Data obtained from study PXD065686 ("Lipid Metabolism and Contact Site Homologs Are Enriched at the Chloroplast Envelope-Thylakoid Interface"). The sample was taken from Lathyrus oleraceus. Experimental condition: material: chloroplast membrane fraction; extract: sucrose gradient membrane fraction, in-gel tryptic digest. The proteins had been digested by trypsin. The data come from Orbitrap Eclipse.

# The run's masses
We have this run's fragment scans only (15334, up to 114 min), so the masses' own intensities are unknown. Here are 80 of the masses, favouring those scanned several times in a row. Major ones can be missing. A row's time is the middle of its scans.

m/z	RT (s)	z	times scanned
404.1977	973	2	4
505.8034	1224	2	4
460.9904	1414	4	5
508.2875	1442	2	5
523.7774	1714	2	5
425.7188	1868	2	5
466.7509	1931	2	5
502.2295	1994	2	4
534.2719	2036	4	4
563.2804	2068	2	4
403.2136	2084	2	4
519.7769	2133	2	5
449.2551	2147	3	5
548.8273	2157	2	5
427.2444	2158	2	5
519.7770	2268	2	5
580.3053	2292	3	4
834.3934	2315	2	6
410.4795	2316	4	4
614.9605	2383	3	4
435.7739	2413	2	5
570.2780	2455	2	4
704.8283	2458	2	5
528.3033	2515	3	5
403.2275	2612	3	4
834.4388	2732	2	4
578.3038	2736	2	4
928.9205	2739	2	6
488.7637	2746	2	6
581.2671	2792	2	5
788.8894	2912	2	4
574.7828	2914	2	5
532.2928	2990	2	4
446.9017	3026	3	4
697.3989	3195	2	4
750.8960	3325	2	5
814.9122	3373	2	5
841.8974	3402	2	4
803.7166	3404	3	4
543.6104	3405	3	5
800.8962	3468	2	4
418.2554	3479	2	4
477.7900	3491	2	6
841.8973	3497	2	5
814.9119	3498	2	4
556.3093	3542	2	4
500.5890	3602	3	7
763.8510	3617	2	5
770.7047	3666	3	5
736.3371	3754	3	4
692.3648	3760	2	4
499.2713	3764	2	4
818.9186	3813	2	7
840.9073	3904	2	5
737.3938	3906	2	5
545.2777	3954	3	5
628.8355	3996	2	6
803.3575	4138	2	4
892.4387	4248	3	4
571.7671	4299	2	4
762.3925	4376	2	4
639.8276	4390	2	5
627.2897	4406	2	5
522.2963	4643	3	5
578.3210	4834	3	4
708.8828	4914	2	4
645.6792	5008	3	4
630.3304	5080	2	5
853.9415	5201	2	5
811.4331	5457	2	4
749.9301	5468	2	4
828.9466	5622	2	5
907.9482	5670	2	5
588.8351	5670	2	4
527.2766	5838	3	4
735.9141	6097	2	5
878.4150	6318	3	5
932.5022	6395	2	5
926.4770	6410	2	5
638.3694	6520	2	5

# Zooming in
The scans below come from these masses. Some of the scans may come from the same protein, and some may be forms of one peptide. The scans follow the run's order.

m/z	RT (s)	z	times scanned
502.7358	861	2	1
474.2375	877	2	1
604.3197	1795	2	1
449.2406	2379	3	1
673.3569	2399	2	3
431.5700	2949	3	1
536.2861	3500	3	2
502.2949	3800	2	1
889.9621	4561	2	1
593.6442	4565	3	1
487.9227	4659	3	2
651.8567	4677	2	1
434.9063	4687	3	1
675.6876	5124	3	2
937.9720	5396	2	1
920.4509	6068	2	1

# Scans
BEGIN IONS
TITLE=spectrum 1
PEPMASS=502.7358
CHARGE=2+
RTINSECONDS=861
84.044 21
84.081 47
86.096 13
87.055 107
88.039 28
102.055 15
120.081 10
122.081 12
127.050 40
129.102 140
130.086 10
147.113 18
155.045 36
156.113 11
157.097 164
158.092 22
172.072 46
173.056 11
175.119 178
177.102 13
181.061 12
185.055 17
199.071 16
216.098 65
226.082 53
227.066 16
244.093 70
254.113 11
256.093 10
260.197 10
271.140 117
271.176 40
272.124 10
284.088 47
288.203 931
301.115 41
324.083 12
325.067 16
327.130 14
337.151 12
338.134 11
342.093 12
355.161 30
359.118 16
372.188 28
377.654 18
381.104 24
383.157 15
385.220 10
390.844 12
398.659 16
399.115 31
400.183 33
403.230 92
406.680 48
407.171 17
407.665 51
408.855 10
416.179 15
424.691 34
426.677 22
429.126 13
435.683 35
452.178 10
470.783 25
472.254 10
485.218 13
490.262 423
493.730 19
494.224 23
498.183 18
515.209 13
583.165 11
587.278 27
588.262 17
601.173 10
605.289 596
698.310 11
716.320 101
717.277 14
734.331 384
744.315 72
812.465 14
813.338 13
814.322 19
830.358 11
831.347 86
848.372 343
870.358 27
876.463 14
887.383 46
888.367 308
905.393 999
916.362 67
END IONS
Matches:
* VGNEDSDLR	very high, 99%
Source protein: Ycf3-interacting protein 1 (KIW84_043333, A0A9D4XDN6)
Assignments: 84.044 (imm E-H2O), 86.096 (imm L/I), 87.055 (imm N), 88.039 (imm D), 102.055 (imm E), 129.102 (a(2)), 157.097 (b(2)), 158.092 (y(1)-NH3), 172.072 (GN internal), 175.119 (y(1)), 216.098 (NE-CO internal), 226.082 (NE-H2O internal), 244.093 (NE internal), 254.113 (b(3)-NH3), 271.140 (b(3)), 271.176 (y(2)-NH3), 288.203 (y(2)), 301.115 (GNE internal), 359.118 (NED internal), 372.188 (a(4)), 383.157 (b(4)-NH3), 385.220 (y(3)-H2O), 400.183 (b(4)), 403.230 (y(3)), 416.179 (y(7)-NH3²⁺), 424.691 (y(7)²⁺), 472.254 (y(4)-H2O), 490.262 (y(4)), 493.730 (p-H2O²⁺), 494.224 (p-NH3²⁺), 498.183 (b(5)-NH3), 515.209 (b(5)), 587.278 (y(5)-H2O), 588.262 (y(5)-NH3), 605.289 (y(5)), 716.320 (y(6)-H2O), 734.331 (y(6)), 830.358 (b(8)), 831.347 (y(7)-NH3), 848.372 (y(7)), 887.383 (y(8)-H2O), 888.367 (y(8)-NH3), 905.393 (y(8))

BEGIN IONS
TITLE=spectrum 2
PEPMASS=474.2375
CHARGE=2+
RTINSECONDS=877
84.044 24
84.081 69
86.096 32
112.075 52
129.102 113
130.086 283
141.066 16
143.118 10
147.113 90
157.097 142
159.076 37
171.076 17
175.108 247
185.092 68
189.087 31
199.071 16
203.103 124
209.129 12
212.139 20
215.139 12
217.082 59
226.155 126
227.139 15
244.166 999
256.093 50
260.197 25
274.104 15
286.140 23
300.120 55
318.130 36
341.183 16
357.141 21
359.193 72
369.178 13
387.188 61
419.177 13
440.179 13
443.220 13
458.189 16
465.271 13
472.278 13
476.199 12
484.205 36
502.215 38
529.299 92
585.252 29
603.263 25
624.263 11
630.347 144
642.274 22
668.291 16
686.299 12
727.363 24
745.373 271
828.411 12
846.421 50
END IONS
Matches:
* TTDTGIDPK	very high, 99%
Source protein: Ycf3-interacting protein 1 (KIW84_043333, A0A9D4XDN6)
Assignments: 84.081 (imm K-NH3), 86.096 (imm L/I), 129.102 (y(1)-H2O), 130.086 (y(1)-NH3), 141.066 (TG-H2O internal), 147.113 (y(1)), 159.076 (TG internal), 175.108 (a(2)), 185.092 (b(2)-H2O), 189.087 (TD-CO internal), 199.071 (TD-H2O internal), 203.103 (b(2)), 217.082 (TD internal), 226.155 (y(2)-H2O), 227.139 (y(2)-NH3), 244.166 (y(2)), 256.093 (DTG-H2O internal), 274.104 (DTG internal), 286.140 (GID internal), 300.120 (b(3)-H2O), 318.130 (b(3)), 341.183 (y(3)-H2O), 359.193 (y(3)), 387.188 (DTGI internal), 419.177 (b(4)), 458.189 (b(5)-H2O), 472.278 (y(4)), 476.199 (b(5)), 529.299 (y(5)), 630.347 (y(6)), 686.299 (b(7)-H2O), 727.363 (y(7)-H2O), 745.373 (y(7)), 828.411 (y(8)-H2O), 846.421 (y(8))

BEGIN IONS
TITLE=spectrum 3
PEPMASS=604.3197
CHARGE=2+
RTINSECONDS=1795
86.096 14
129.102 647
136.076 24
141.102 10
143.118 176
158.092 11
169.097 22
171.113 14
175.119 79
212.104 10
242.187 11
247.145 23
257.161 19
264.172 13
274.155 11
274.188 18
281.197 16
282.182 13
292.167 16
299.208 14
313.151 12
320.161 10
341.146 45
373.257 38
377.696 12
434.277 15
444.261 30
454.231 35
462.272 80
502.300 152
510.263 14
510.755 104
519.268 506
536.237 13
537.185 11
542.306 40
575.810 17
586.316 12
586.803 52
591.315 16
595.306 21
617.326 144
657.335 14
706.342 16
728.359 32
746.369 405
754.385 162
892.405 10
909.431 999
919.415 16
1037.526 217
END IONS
Matches:
* GIKYEDEVVR	very high, 99%
Source protein: Large ribosomal subunit protein uL6c (KIW84_012907, A0A9D5GXB0)
Assignments: 86.096 (imm L/I), 136.076 (imm Y), 143.118 (a(2)), 158.092 (y(1)-NH3), 171.113 (b(2)), 175.119 (y(1)), 242.187 (IK internal), 257.161 (y(2)-NH3), 264.172 (KY-CO internal), 274.188 (y(2)), 281.197 (b(3)-H2O), 282.182 (b(3)-NH3), 292.167 (KY internal), 299.208 (b(3)), 373.257 (y(3)), 434.277 (a(4)), 444.261 (b(4)-H2O), 462.272 (b(4)), 502.300 (y(4)), 510.263 (y(8)-H2O²⁺), 510.755 (y(8)-NH3²⁺), 519.268 (y(8)²⁺), 536.237 (KYED internal), 537.185 (YEDE internal), 575.810 (y(9)²⁺), 591.315 (b(5)), 617.326 (y(5)), 706.342 (b(6)), 728.359 (y(6)-H2O), 746.369 (y(6)), 892.405 (y(7)-NH3), 909.431 (y(7)), 1037.526 (y(8))

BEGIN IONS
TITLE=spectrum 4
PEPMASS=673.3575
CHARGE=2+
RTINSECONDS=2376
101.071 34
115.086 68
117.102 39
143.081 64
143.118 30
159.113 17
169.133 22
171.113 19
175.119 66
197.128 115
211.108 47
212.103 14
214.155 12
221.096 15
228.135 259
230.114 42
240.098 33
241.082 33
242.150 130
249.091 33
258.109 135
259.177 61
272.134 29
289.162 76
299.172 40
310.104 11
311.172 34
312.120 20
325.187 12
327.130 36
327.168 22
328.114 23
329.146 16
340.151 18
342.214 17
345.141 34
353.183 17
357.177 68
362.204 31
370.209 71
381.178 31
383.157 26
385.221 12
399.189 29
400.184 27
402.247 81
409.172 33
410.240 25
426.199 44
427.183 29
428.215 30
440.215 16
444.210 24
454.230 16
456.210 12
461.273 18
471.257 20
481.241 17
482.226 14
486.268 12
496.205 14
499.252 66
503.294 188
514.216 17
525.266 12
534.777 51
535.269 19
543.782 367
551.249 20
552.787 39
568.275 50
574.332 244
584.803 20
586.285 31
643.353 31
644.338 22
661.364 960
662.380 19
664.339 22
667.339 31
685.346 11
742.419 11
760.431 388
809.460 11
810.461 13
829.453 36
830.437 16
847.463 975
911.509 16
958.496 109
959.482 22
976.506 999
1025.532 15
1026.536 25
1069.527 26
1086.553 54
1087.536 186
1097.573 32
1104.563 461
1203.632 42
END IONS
Matches:
* AAVQESVSATLNR	very high, 99%
Source protein: Photosynthesis system II assembly factor Ycf48/Hcf136-like domain-containing protein (KIW84_074030, A0A9D4ZY36)
Assignments: 101.071 (imm Q), 115.086 (a(2)), 143.081 (b(2)), 143.118 (AV-CO internal), 171.113 (AV internal), 175.119 (y(1)), 214.155 (a(3)), 228.135 (VQ internal), 230.114 (QE-CO internal), 240.098 (QE-H2O internal), 242.150 (b(3)), 258.109 (QE internal), 272.134 (y(2)-NH3), 289.162 (y(2)), 299.172 (AVQ internal), 327.130 (QES-H2O internal), 342.214 (a(4)), 345.141 (QES internal), 353.183 (b(4)-NH3), 357.177 (VQE internal), 370.209 (b(4)), 385.221 (y(3)-NH3), 402.247 (y(3)), 428.215 (AVQE internal), 444.210 (VQES internal), 471.257 (a(5)), 481.241 (b(5)-H2O), 482.226 (b(5)-NH3), 486.268 (y(4)-NH3), 499.252 (b(5)), 503.294 (y(4)), 543.782 (y(10)-H2O²⁺), 552.787 (y(10)²⁺), 568.275 (b(6)-H2O), 574.332 (y(5)), 586.285 (b(6)), 643.353 (y(6)-H2O), 644.338 (y(6)-NH3), 661.364 (y(6)), 667.339 (b(7)-H2O), 685.346 (b(7)), 742.419 (y(7)-H2O), 760.431 (y(7)), 829.453 (y(8)-H2O), 830.437 (y(8)-NH3), 847.463 (y(8)), 958.496 (y(9)-H2O), 959.482 (y(9)-NH3), 976.506 (y(9)), 1086.553 (y(10)-H2O), 1087.536 (y(10)-NH3), 1104.563 (y(10)), 1203.632 (y(11))

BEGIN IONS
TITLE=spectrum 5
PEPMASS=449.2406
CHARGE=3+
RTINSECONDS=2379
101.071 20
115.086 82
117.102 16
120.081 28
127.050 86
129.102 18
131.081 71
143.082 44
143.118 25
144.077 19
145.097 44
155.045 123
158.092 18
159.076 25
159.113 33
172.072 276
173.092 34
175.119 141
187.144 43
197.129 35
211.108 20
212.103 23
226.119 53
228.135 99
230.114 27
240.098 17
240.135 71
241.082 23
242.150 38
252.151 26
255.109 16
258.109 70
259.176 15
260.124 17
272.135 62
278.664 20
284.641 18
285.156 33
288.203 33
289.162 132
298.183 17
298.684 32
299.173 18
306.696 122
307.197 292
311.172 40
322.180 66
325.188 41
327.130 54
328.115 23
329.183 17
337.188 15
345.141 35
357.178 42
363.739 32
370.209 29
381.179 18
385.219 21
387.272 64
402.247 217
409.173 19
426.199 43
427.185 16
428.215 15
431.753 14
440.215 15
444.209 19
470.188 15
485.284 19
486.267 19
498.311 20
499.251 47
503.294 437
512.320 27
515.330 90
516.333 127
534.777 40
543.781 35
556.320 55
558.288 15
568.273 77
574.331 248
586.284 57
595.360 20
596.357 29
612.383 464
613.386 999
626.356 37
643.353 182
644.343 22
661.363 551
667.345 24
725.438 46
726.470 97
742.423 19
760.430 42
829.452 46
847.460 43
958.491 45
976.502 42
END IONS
The same neutral mass as scan 4, in a different charge state and at about the same time. The peaks in common include that scan's y(2), y(3), y(4), y(5), y(6), y(7), y(8) and y(9).
Matches:
* AAVQESVSATLNR	very high, 99%
Source protein: Photosynthesis system II assembly factor Ycf48/Hcf136-like domain-containing protein (KIW84_074030, A0A9D4ZY36)
Assignments: 101.071 (imm Q), 115.086 (a(2)), 143.082 (b(2)), 158.092 (y(1)-NH3), 175.119 (y(1)), 242.150 (b(3)), 252.151 (y(4)²⁺), 260.124 (SAT internal), 272.135 (y(2)-NH3), 278.664 (y(5)-H2O²⁺), 289.162 (y(2)), 299.173 (AVQ internal), 311.172 (TLN-H2O internal), 322.180 (y(6)-H2O²⁺), 327.130 (QES-H2O internal), 329.183 (TLN internal), 345.141 (QES internal), 357.178 (VQE internal), 370.209 (b(4)), 385.219 (y(3)-NH3), 402.247 (y(3)), 428.215 (AVQE internal), 444.209 (VQES internal), 485.284 (y(4)-H2O), 486.267 (y(4)-NH3), 499.251 (b(5)), 503.294 (y(4)), 543.781 (y(10)-H2O²⁺), 556.320 (y(5)-H2O), 558.288 (a(6)), 568.273 (b(6)-H2O), 574.331 (y(5)), 586.284 (b(6)), 643.353 (y(6)-H2O), 644.343 (y(6)-NH3), 661.363 (y(6)), 667.345 (b(7)-H2O), 742.423 (y(7)-H2O), 760.430 (y(7)), 829.452 (y(8)-H2O), 847.460 (y(8)), 958.491 (y(9)-H2O), 976.502 (y(9))
Apparently also in the isolation window: GNLPQVIR, 2+, precursor 448.77. Ions: 172.072 (b(2)), 285.156 (b(3)), 288.203 (y(2)), 387.272 (y(3)), 515.330 (y(4)), 612.383 (y(5))

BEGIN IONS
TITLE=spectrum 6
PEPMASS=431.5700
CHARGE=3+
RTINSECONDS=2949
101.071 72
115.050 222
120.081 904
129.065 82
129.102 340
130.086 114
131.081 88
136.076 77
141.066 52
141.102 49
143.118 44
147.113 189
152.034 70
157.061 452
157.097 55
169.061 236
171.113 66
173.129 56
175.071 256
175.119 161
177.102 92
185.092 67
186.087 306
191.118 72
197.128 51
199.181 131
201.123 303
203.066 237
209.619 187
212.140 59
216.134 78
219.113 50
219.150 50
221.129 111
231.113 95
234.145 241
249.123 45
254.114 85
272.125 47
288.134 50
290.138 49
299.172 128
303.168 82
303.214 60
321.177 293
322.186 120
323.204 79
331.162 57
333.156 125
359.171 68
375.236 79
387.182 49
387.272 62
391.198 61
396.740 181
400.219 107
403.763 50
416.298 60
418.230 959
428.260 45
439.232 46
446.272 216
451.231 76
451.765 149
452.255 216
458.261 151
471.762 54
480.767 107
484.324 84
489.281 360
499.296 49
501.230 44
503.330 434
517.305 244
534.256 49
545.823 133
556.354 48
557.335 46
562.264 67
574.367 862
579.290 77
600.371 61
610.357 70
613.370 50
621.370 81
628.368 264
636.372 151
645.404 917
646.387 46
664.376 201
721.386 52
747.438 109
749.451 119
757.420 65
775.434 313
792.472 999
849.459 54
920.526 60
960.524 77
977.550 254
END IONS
Matches:
* SDIGQFAASIRK	very high, 99%
Source protein: Large ribosomal subunit protein uL6c (KIW84_012907, A0A9D5GXB0)
Assignments: 101.071 (imm Q), 120.081 (imm F), 129.102 (y(1)-H2O), 130.086 (y(1)-NH3), 143.118 (IG-CO internal), 147.113 (y(1)), 171.113 (IG internal), 173.129 (SI-CO internal), 175.071 (a(2)), 186.087 (GQ internal), 191.118 (FA-CO internal), 201.123 (SI internal), 203.066 (b(2)), 219.113 (FA internal), 299.172 (IGQ internal), 303.214 (y(2)), 323.204 (y(6)²⁺), 333.156 (GQF internal), 396.740 (y(7)²⁺), 416.298 (y(3)), 428.260 (ASIR internal), 451.765 (y(8)-H2O²⁺), 452.255 (y(8)-NH3²⁺), 480.767 (y(9)-NH3²⁺), 489.281 (y(9)²⁺), 501.230 (b(5)), 503.330 (y(4)), 545.823 (y(10)²⁺), 556.354 (y(5)-H2O), 574.367 (y(5)), 645.404 (y(6)), 792.472 (y(7)), 920.526 (y(8)), 960.524 (y(9)-NH3), 977.550 (y(9))

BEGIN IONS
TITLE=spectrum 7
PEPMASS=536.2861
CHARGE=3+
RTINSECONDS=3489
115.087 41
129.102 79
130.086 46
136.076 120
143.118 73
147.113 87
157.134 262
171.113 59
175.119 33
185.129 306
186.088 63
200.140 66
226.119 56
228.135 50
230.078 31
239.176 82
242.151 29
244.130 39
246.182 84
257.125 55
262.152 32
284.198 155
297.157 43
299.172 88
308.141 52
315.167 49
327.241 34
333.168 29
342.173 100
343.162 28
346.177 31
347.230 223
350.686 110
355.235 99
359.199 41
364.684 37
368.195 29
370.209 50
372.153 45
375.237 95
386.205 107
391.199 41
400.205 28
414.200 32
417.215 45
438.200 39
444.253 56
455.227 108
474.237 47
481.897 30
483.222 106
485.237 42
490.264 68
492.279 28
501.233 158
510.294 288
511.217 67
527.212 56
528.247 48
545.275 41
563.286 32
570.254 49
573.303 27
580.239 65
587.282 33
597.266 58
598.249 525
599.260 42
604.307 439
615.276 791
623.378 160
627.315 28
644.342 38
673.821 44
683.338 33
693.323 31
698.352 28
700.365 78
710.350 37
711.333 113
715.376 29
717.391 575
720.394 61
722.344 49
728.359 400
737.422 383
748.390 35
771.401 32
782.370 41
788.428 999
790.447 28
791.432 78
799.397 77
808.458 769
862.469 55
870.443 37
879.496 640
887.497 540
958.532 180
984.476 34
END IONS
Matches:
* DKAADNIAANLYTVK	very high, 99%
Source protein: Photosynthesis system II assembly factor Ycf48/Hcf136-like domain-containing protein (KIW84_074030, A0A9D4ZY36)
Assignments: 129.102 (y(1)-H2O), 130.086 (y(1)-NH3), 136.076 (imm Y), 147.113 (y(1)), 157.134 (IA-CO internal), 185.129 (IA internal), 186.088 (AN internal), 200.140 (KA internal), 226.119 (b(2)-H2O), 228.135 (NI internal), 230.078 (DN internal), 244.130 (b(2)), 246.182 (y(2)), 257.125 (AAN internal), 297.157 (b(3)-H2O), 299.172 (NIA internal), 308.141 (b(6)²⁺), 315.167 (b(3)), 343.162 (DNI internal), 347.230 (y(3)), 364.684 (b(7)²⁺), 368.195 (b(4)-H2O), 370.209 (NIAA internal), 372.153 (AADN internal), 386.205 (b(4)), 391.199 (b(8)-H2O²⁺), 400.205 (b(8)²⁺), 414.200 (ADNI internal), 483.222 (b(5)-H2O), 492.279 (y(4)-H2O), 501.233 (b(5)), 510.294 (y(4)), 587.282 (a(6)), 597.266 (b(6)-H2O), 598.249 (b(6)-NH3), 615.276 (b(6)), 623.378 (y(5)), 700.365 (a(7)), 710.350 (b(7)-H2O), 711.333 (b(7)-NH3), 720.394 (y(6)-NH3), 728.359 (b(7)), 737.422 (y(6)), 771.401 (a(8)), 782.370 (b(8)-NH3), 790.447 (y(7)-H2O), 791.432 (y(7)-NH3), 799.397 (b(8)), 808.458 (y(7)), 862.469 (y(8)-NH3), 870.443 (b(9)), 879.496 (y(8)), 984.476 (b(10))

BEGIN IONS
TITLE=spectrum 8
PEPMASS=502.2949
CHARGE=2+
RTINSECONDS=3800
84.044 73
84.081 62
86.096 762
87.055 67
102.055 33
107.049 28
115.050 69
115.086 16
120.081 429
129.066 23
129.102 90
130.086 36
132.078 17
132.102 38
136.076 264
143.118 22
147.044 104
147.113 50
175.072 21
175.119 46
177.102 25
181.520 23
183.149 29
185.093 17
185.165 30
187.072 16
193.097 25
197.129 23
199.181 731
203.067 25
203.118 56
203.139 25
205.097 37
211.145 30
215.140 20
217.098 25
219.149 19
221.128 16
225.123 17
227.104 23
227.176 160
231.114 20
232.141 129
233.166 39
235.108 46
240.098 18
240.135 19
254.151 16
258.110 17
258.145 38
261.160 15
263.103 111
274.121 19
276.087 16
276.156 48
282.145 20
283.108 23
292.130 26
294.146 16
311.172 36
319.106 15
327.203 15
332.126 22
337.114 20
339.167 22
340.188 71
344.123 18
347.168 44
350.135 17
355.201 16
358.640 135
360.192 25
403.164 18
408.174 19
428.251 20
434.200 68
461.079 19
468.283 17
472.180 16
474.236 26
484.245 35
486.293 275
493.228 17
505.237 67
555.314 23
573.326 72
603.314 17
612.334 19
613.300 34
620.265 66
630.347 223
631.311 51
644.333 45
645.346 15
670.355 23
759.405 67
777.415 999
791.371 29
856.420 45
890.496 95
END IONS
Matches:
* IIFGSPLEK	very high, 99%
Source protein: Protein root UVB sensitive 5 (KIW84_034206, A0A9D4Y0P6)
Assignments: 84.044 (imm E-H2O), 84.081 (imm K-NH3), 86.096 (imm L/I), 102.055 (imm E), 120.081 (imm F), 129.102 (y(1)-H2O), 130.086 (y(1)-NH3), 147.113 (y(1)), 177.102 (FG-CO internal), 183.149 (PL-CO internal), 185.093 (SP internal), 199.181 (a(2)), 205.097 (FG internal), 211.145 (PL internal), 227.176 (b(2)), 233.166 (IF-CO internal), 258.145 (y(2)-H2O), 261.160 (IF internal), 274.121 (FGS-H2O internal), 276.156 (y(2)), 292.130 (FGS internal), 340.188 (PLE internal), 355.201 (GSPL internal), 468.283 (y(4)-H2O), 486.293 (y(4)), 555.314 (y(5)-H2O), 573.326 (y(5)), 612.334 (y(6)-H2O), 630.347 (y(6)), 759.405 (y(7)-H2O), 777.415 (y(7)), 890.496 (y(8))

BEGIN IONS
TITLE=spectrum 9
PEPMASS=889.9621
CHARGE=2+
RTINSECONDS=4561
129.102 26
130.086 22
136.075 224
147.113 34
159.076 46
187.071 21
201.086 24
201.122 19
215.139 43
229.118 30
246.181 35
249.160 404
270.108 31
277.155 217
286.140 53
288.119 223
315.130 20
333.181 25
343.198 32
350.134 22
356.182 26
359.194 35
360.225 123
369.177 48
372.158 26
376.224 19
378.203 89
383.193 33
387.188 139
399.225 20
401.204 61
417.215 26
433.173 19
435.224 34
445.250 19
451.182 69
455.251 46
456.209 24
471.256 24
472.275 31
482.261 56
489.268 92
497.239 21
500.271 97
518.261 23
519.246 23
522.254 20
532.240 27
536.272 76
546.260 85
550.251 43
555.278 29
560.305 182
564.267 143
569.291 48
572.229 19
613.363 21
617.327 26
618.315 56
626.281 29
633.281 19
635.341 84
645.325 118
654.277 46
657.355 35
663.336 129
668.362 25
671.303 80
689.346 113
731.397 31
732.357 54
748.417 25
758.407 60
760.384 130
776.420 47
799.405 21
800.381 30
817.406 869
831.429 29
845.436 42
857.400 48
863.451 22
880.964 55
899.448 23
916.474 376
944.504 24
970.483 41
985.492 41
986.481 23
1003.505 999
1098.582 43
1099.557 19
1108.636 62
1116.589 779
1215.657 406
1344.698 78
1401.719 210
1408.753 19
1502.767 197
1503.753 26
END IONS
Matches:
* YLTGEVLSVGAEAENVK	very high, 99%
Source protein: Uncharacterized protein (KIW84_046253, A0A9D5AYE9)
Assignments: 129.102 (y(1)-H2O), 130.086 (y(1)-NH3), 136.075 (imm Y), 147.113 (y(1)), 159.076 (TG internal), 187.071 (GE internal), 201.086 (AE internal), 201.122 (LS internal), 215.139 (LT internal), 229.118 (EV internal), 246.181 (y(2)), 249.160 (a(2)), 270.108 (TGE-H2O internal), 277.155 (b(2)), 286.140 (GEV internal), 288.119 (TGE internal), 315.130 (AEN internal), 343.198 (y(3)-NH3), 360.225 (y(3)), 378.203 (b(3)), 387.188 (TGEV internal), 399.225 (GEVL internal), 401.204 (LTGE internal), 417.215 (b(4)-H2O), 435.224 (b(4)), 471.256 (y(4)-H2O), 489.268 (y(4)), 536.272 (a(5)), 546.260 (b(5)-H2O), 560.305 (y(5)), 564.267 (b(5)), 635.341 (a(6)), 645.325 (b(6)-H2O), 663.336 (b(6)), 689.346 (y(6)), 758.407 (b(7)-H2O), 760.384 (y(7)), 776.420 (b(7)), 800.381 (y(8)-NH3), 817.406 (y(8)), 845.436 (b(8)-H2O), 863.451 (b(8)), 880.964 (p-H2O²⁺), 899.448 (y(9)-NH3), 916.474 (y(9)), 944.504 (b(9)-H2O), 985.492 (y(10)-H2O), 986.481 (y(10)-NH3), 1003.505 (y(10)), 1098.582 (y(11)-H2O), 1099.557 (y(11)-NH3), 1116.589 (y(11)), 1215.657 (y(12)), 1344.698 (y(13)), 1401.719 (y(14)), 1502.767 (y(15))

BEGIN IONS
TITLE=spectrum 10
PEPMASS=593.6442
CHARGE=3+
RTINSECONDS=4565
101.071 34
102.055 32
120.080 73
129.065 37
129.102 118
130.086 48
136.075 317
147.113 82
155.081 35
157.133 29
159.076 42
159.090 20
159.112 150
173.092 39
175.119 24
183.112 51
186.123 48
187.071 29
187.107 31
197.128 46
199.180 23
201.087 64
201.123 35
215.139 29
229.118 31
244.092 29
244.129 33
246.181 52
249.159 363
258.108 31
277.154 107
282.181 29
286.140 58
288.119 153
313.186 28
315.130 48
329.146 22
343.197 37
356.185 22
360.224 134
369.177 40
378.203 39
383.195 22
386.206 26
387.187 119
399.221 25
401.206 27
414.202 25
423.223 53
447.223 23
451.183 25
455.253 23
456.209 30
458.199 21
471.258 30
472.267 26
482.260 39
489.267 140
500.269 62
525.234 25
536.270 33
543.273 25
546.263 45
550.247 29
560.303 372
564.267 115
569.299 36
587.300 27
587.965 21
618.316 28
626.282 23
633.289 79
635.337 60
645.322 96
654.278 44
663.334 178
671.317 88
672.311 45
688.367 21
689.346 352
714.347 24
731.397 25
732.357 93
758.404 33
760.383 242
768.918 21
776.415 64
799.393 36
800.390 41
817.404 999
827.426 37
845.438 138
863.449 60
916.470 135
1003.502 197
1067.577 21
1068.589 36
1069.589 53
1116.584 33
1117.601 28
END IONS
The same neutral mass as scan 9, at another charge and at about the same time. The peaks in common include that scan's y(4), y(5), y(6), y(7), y(8), y(9), y(10) and y(11).
Matches:
* YLTGEVLSVGAEAENVK	very high, 99%
Source protein: Uncharacterized protein (KIW84_046253, A0A9D5AYE9)
Assignments: 101.071 (GA-CO internal), 102.055 (imm E), 129.065 (GA internal), 129.102 (y(1)-H2O), 130.086 (y(1)-NH3), 136.075 (imm Y), 147.113 (y(1)), 159.076 (TG internal), 159.112 (SV-CO internal), 173.092 (AE-CO internal), 183.112 (LS-H2O internal), 187.071 (GE internal), 187.107 (SV internal), 197.128 (LT-H2O internal), 201.087 (AE internal), 201.123 (LS internal), 215.139 (LT internal), 229.118 (EV internal), 244.092 (EN internal), 244.129 (SVG internal), 246.181 (y(2)), 249.159 (a(2)), 258.108 (GAE internal), 277.154 (b(2)), 286.140 (GEV internal), 288.119 (TGE internal), 315.130 (AEN internal), 329.146 (GAEA internal), 343.197 (y(3)-NH3), 360.224 (y(3)), 378.203 (b(3)), 387.187 (TGEV internal), 399.221 (GEVL internal), 401.206 (LTGE internal), 471.258 (y(4)-H2O), 489.267 (y(4)), 536.270 (a(5)), 543.273 (y(5)-NH3), 560.303 (y(5)), 564.267 (b(5)), 587.965 (p-NH3³⁺), 635.337 (a(6)), 645.322 (b(6)-H2O), 663.334 (b(6)), 689.346 (y(6)), 758.404 (b(7)-H2O), 760.383 (y(7)), 776.415 (b(7)), 799.393 (y(8)-H2O), 817.404 (y(8)), 845.438 (b(8)-H2O), 863.449 (b(8)), 916.470 (y(9)), 1003.502 (y(10)), 1116.584 (y(11))

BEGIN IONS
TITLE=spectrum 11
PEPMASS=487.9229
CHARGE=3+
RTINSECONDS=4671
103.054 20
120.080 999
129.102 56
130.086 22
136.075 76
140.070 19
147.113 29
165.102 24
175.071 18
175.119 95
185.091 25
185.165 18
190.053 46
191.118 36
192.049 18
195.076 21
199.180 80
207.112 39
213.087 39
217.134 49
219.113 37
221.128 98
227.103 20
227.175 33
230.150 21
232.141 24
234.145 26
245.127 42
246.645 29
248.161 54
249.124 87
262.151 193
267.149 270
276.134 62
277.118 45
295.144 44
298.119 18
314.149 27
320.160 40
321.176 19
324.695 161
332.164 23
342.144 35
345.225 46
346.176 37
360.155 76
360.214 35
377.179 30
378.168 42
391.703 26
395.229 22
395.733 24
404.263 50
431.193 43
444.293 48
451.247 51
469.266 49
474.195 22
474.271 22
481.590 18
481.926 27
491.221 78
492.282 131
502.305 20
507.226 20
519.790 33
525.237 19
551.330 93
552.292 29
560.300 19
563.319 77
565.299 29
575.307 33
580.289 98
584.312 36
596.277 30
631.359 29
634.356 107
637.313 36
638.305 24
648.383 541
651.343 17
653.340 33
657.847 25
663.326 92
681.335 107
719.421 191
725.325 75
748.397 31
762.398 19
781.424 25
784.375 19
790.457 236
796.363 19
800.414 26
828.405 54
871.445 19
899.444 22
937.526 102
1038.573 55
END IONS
Matches:
* FFETFAAPFTKR	very high, 99%
Source protein: Photosystem I reaction center subunit VI (KIW84_058208, A0A9D4X5D8)
Assignments: 120.080 (imm F), 175.119 (y(1)), 191.118 (FA-CO internal), 217.134 (PF-CO internal), 219.113 (FA internal), 221.128 (TF-CO internal), 230.150 (TK internal), 245.127 (PF internal), 249.124 (TF internal), 267.149 (a(2)), 277.118 (FE internal), 295.144 (b(2)), 320.160 (TFA internal), 324.695 (y(5)²⁺), 346.176 (PFT internal), 360.155 (FET-H2O internal), 360.214 (y(6)²⁺), 378.168 (FET internal), 395.733 (y(7)²⁺), 404.263 (y(3)), 469.266 (y(8)²⁺), 474.271 (PFTK internal), 507.226 (b(4)-H2O), 519.790 (y(9)²⁺), 525.237 (b(4)), 551.330 (y(4)), 575.307 (y(10)-H2O²⁺), 584.312 (y(10)²⁺), 631.359 (y(5)-NH3), 648.383 (y(5)), 657.847 (y(11)²⁺), 719.421 (y(6)), 725.325 (b(6)-H2O), 790.457 (y(7)), 796.363 (b(7)-H2O), 937.526 (y(8)), 1038.573 (y(9))

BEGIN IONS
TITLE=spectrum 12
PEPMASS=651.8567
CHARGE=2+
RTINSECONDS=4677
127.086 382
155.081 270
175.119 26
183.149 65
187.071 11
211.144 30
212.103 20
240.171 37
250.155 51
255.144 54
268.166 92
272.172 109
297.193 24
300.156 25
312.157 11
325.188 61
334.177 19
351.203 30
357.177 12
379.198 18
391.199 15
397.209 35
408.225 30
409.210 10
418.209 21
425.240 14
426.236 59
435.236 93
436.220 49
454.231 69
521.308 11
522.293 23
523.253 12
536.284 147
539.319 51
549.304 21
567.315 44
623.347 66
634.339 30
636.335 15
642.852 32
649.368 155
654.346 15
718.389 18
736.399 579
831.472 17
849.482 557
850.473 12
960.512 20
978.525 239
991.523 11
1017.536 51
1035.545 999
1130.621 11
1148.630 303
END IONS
Matches:
* GPLGELSLTYPR	very high, 99%
Source protein: Large ribosomal subunit protein uL6c (KIW84_012907, A0A9D5GXB0)
Assignments: 127.086 (a(2)), 155.081 (b(2)), 175.119 (y(1)), 183.149 (PL-CO internal), 187.071 (GE internal), 211.144 (PL internal), 240.171 (a(3)), 250.155 (b(3)-H2O), 255.144 (y(2)-NH3), 268.166 (b(3)), 272.172 (y(2)), 297.193 (a(4)), 300.156 (LGE internal), 325.188 (b(4)), 397.209 (PLGE internal), 418.209 (y(3)-NH3), 426.236 (a(5)), 435.236 (y(3)), 436.220 (b(5)-H2O), 454.231 (b(5)), 536.284 (y(4)), 539.319 (a(6)), 549.304 (b(6)-H2O), 567.315 (b(6)), 623.347 (y(11)²⁺), 636.335 (b(7)-H2O), 642.852 (p-H2O²⁺), 649.368 (y(5)), 654.346 (b(7)), 718.389 (y(6)-H2O), 736.399 (y(6)), 831.472 (y(7)-H2O), 849.482 (y(7)), 850.473 (b(9)-H2O), 960.512 (y(8)-H2O), 978.525 (y(8)), 1017.536 (y(9)-H2O), 1035.545 (y(9)), 1130.621 (y(10)-H2O), 1148.630 (y(10))

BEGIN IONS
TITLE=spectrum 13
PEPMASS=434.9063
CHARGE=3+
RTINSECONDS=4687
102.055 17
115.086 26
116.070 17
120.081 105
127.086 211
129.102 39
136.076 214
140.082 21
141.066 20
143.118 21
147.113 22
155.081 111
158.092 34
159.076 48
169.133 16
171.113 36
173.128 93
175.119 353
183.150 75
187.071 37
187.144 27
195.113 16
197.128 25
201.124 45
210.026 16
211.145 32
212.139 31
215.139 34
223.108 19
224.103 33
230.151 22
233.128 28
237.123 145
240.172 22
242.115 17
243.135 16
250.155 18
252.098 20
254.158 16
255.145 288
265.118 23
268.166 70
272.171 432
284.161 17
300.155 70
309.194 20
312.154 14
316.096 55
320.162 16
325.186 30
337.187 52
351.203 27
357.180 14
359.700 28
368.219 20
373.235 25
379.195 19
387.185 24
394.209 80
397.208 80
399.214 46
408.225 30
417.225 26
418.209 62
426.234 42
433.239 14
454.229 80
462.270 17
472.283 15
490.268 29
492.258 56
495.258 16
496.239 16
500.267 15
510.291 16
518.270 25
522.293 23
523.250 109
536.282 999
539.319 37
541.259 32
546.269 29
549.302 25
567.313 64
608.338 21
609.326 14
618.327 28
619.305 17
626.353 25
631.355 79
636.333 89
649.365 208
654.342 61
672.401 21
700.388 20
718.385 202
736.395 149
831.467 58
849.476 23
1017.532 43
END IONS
Same neutral mass as scan 12, in a different charge state and at about the same time. Shared peaks include scan 12's b(6), b(7), y(1), y(2), y(4), y(5), y(6) and y(7).
Matches:
* GPLGELSLTYPR	very high, 99%
Source protein: Large ribosomal subunit protein uL6c (KIW84_012907, A0A9D5GXB0)
Assignments: 102.055 (imm E), 127.086 (a(2)), 136.076 (imm Y), 143.118 (LG-CO internal), 155.081 (b(2)), 158.092 (y(1)-NH3), 159.076 (GE-CO internal), 171.113 (LG internal), 173.128 (LS-CO internal), 175.119 (y(1)), 183.150 (PL-CO internal), 187.071 (GE internal), 187.144 (LT-CO internal), 197.128 (LT-H2O internal), 201.124 (LS internal), 211.145 (PL internal), 215.139 (LT internal), 237.123 (TY-CO internal), 240.172 (a(3)), 243.135 (EL internal), 250.155 (b(3)-H2O), 255.145 (y(2)-NH3), 265.118 (TY internal), 268.166 (b(3)), 272.171 (y(2)), 300.155 (LGE internal), 325.186 (b(4)), 359.700 (y(6)-H2O²⁺), 387.185 (GELS internal), 397.208 (PLGE internal), 417.225 (y(3)-H2O), 418.209 (y(3)-NH3), 426.234 (a(5)), 454.229 (b(5)), 510.291 (PLGEL internal), 518.270 (y(4)-H2O), 536.282 (y(4)), 539.319 (a(6)), 549.302 (b(6)-H2O), 567.313 (b(6)), 626.353 (a(7)), 631.355 (y(5)-H2O), 636.333 (b(7)-H2O), 649.365 (y(5)), 654.342 (b(7)), 718.385 (y(6)-H2O), 736.395 (y(6)), 831.467 (y(7)-H2O), 849.476 (y(7)), 1017.532 (y(9)-H2O)

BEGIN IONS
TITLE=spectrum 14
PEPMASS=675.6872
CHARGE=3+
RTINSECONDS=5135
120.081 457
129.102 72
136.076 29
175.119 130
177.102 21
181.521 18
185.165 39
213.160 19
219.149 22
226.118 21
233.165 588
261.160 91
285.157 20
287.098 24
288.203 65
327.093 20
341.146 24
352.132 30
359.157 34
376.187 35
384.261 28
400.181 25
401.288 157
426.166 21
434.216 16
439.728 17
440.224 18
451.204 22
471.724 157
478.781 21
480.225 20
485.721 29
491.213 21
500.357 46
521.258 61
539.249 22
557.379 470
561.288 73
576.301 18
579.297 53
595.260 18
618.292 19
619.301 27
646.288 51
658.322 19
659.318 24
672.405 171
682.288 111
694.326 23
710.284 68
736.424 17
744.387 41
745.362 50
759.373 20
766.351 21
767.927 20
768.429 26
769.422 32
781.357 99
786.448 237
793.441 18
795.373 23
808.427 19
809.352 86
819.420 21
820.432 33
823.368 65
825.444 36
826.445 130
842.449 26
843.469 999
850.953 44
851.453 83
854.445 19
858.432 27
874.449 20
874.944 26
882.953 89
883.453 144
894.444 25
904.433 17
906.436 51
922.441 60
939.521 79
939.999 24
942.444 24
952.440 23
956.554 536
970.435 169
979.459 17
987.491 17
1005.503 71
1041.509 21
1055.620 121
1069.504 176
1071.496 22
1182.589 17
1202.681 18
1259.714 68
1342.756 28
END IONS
Matches:
* FIDDKM[Oxidation]GFVLGNDGVLLR	very high, 99%
Source protein: Photosynthesis system II assembly factor Ycf48/Hcf136-like domain-containing protein (KIW84_074030, A0A9D4ZY36)
Assignments: 120.081 (imm F), 175.119 (y(1)), 185.165 (VL-CO internal), 213.160 (VL internal), 233.165 (a(2)), 261.160 (b(2)), 285.157 (LGN internal), 287.098 (GND internal), 288.203 (y(2)), 352.132 (M[Oxidation]GF internal), 359.157 (DDK internal), 376.187 (b(3)), 384.261 (y(3)-NH3), 400.181 (LGND internal), 401.288 (y(3)), 451.204 (M[Oxidation]GFV internal), 478.781 (y(9)²⁺), 480.225 (KM[Oxidation]GF internal), 485.721 (b(8)²⁺), 491.213 (b(4)), 500.357 (y(4)), 557.379 (y(5)), 672.405 (y(6)), 759.373 (b(7)-CH4SO), 766.351 (b(6)), 767.927 (y(14)²⁺), 768.429 (y(14)²⁺+i), 769.422 (y(7)-NH3), 786.448 (y(7)), 793.441 (y(15)-CH4SO²⁺), 795.373 (a(7)), 823.368 (b(7)), 825.444 (y(15)²⁺), 826.445 (y(8)-NH3), 843.469 (y(8)), 850.953 (y(16)-CH4SO²⁺), 851.453 (y(16)-CH4SO²⁺+i), 882.953 (y(16)²⁺), 883.453 (y(16)²⁺+i), 906.436 (b(8)-CH4SO), 939.521 (y(9)-NH3), 942.444 (a(8)), 956.554 (y(9)), 970.435 (b(8)), 1005.503 (b(9)-CH4SO), 1041.509 (a(9)), 1055.620 (y(10)), 1069.504 (b(9)), 1182.589 (b(10)), 1202.681 (y(11)), 1259.714 (y(12)), 1342.756 (y(13)-CH4SO)

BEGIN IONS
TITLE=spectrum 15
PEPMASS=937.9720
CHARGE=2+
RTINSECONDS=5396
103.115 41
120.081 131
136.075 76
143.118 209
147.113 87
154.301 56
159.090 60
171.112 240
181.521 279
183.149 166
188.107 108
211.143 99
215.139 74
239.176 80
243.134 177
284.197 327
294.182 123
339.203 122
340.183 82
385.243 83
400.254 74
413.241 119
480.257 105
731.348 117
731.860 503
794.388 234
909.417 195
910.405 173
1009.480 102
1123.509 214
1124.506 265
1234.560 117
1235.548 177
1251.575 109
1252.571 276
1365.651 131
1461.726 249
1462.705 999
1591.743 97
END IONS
Matches:
* EIGIPIFEASDLEQGEK	high, 90%
Source protein: Magnesium chelatase subunit H N-terminal domain-containing protein (KIW84_056896, A0A9D5AK87)
Assignments: 120.081 (imm F), 147.113 (y(1)), 183.149 (IP-CO internal), 211.143 (IP internal), 215.139 (a(2)), 243.134 (b(2)), 385.243 (a(4)), 413.241 (b(4)), 731.860 (y(13)²⁺), 1234.560 (y(11)-H2O), 1235.548 (y(11)-NH3), 1252.571 (y(11)), 1365.651 (y(12)), 1462.705 (y(13))
Apparently also in the isolation window: AVIEPIQDVDGQEWFK, 2+, precursor 937.47. Ions: 171.112 (b(2)), 284.197 (b(3)), 294.182 (y(2)), 480.257 (y(3)), 794.388 (y(6)), 909.417 (y(7)), 1123.509 (y(9))

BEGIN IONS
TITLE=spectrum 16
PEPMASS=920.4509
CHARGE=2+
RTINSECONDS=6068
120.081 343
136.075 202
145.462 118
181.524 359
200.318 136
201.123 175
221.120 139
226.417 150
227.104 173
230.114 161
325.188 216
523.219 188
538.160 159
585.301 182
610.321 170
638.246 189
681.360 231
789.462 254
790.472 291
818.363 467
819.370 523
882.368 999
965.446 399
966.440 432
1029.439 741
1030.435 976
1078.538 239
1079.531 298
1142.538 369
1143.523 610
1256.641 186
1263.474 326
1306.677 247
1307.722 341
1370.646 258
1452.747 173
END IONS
Matches:
* AASLQNLIFPFDNM[Oxidation]DK	high, 90%
Source protein: Ribonuclease III domain-containing protein RNC1, chloroplastic (KIW84_024977, A0A9D5BA12)
Assignments: 120.081 (imm F), 230.114 (b(3)), 325.188 (b(4)-H2O), 523.219 (y(4)), 585.301 (b(6)), 638.246 (y(5)), 681.360 (b(7)-NH3), 882.368 (y(7)), 965.446 (y(8)-CH4SO), 1029.439 (y(8))

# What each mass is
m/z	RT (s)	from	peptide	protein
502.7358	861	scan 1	VGNEDSDLR	Ycf3-interacting protein 1 (A0A9D4XDN6)
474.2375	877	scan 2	TTDTGIDPK	Ycf3-interacting protein 1 (A0A9D4XDN6)
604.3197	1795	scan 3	GIKYEDEVVR	Large ribosomal subunit protein uL6c (A0A9D5GXB0)
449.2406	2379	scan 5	AAVQESVSATLNR	Photosynthesis system II assembly factor Ycf48/Hcf136-like domain-containing protein (A0A9D4ZY36)
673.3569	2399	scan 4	AAVQESVSATLNR	Photosynthesis system II assembly factor Ycf48/Hcf136-like domain-containing protein (A0A9D4ZY36)
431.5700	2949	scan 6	SDIGQFAASIRK	Large ribosomal subunit protein uL6c (A0A9D5GXB0)
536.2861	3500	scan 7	DKAADNIAANLYTVK	Photosynthesis system II assembly factor Ycf48/Hcf136-like domain-containing protein (A0A9D4ZY36)
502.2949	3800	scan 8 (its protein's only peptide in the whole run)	IIFGSPLEK	Protein root UVB sensitive 5 (A0A9D4Y0P6) (rests on one peptide)
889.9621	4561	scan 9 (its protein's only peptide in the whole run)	YLTGEVLSVGAEAENVK	Uncharacterized protein (A0A9D5AYE9) (rests on one peptide)
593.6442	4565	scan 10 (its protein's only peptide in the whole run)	YLTGEVLSVGAEAENVK	Uncharacterized protein (A0A9D5AYE9) (rests on one peptide)
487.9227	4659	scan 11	FFETFAAPFTKR	Photosystem I reaction center subunit VI (A0A9D4X5D8)
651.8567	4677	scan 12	GPLGELSLTYPR	Large ribosomal subunit protein uL6c (A0A9D5GXB0)
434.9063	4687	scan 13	GPLGELSLTYPR	Large ribosomal subunit protein uL6c (A0A9D5GXB0)
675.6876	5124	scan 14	FIDDKM[Oxidation]GFVLGNDGVLLR	Photosynthesis system II assembly factor Ycf48/Hcf136-like domain-containing protein (A0A9D4ZY36)
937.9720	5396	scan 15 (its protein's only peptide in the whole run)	EIGIPIFEASDLEQGEK	Magnesium chelatase subunit H N-terminal domain-containing protein (A0A9D5AK87) (rests on one peptide)
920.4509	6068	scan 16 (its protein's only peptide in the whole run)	AASLQNLIFPFDNM[Oxidation]DK	Ribonuclease III domain-containing protein RNC1, chloroplastic (A0A9D5BA12) (rests on one peptide)

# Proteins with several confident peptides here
- Scans 1 and 2: 2 peptides of Ycf3-interacting protein 1 (KIW84_043333, A0A9D4XDN6). These scans cover residues 66-74 and 209-217 of its 277 residues.
- Scans 3, 6, 12 and 13: 3 peptides of Large ribosomal subunit protein uL6c (KIW84_012907, A0A9D5GXB0). These scans cover residues 94-105, 206-217 and 228-237 of its 247 residues.
- Scans 4, 5, 7 and 14: 3 peptides of Photosynthesis system II assembly factor Ycf48/Hcf136-like domain-containing protein (KIW84_074030, A0A9D4ZY36). These scans cover residues 212-224 and 359-391 of its 394 residues.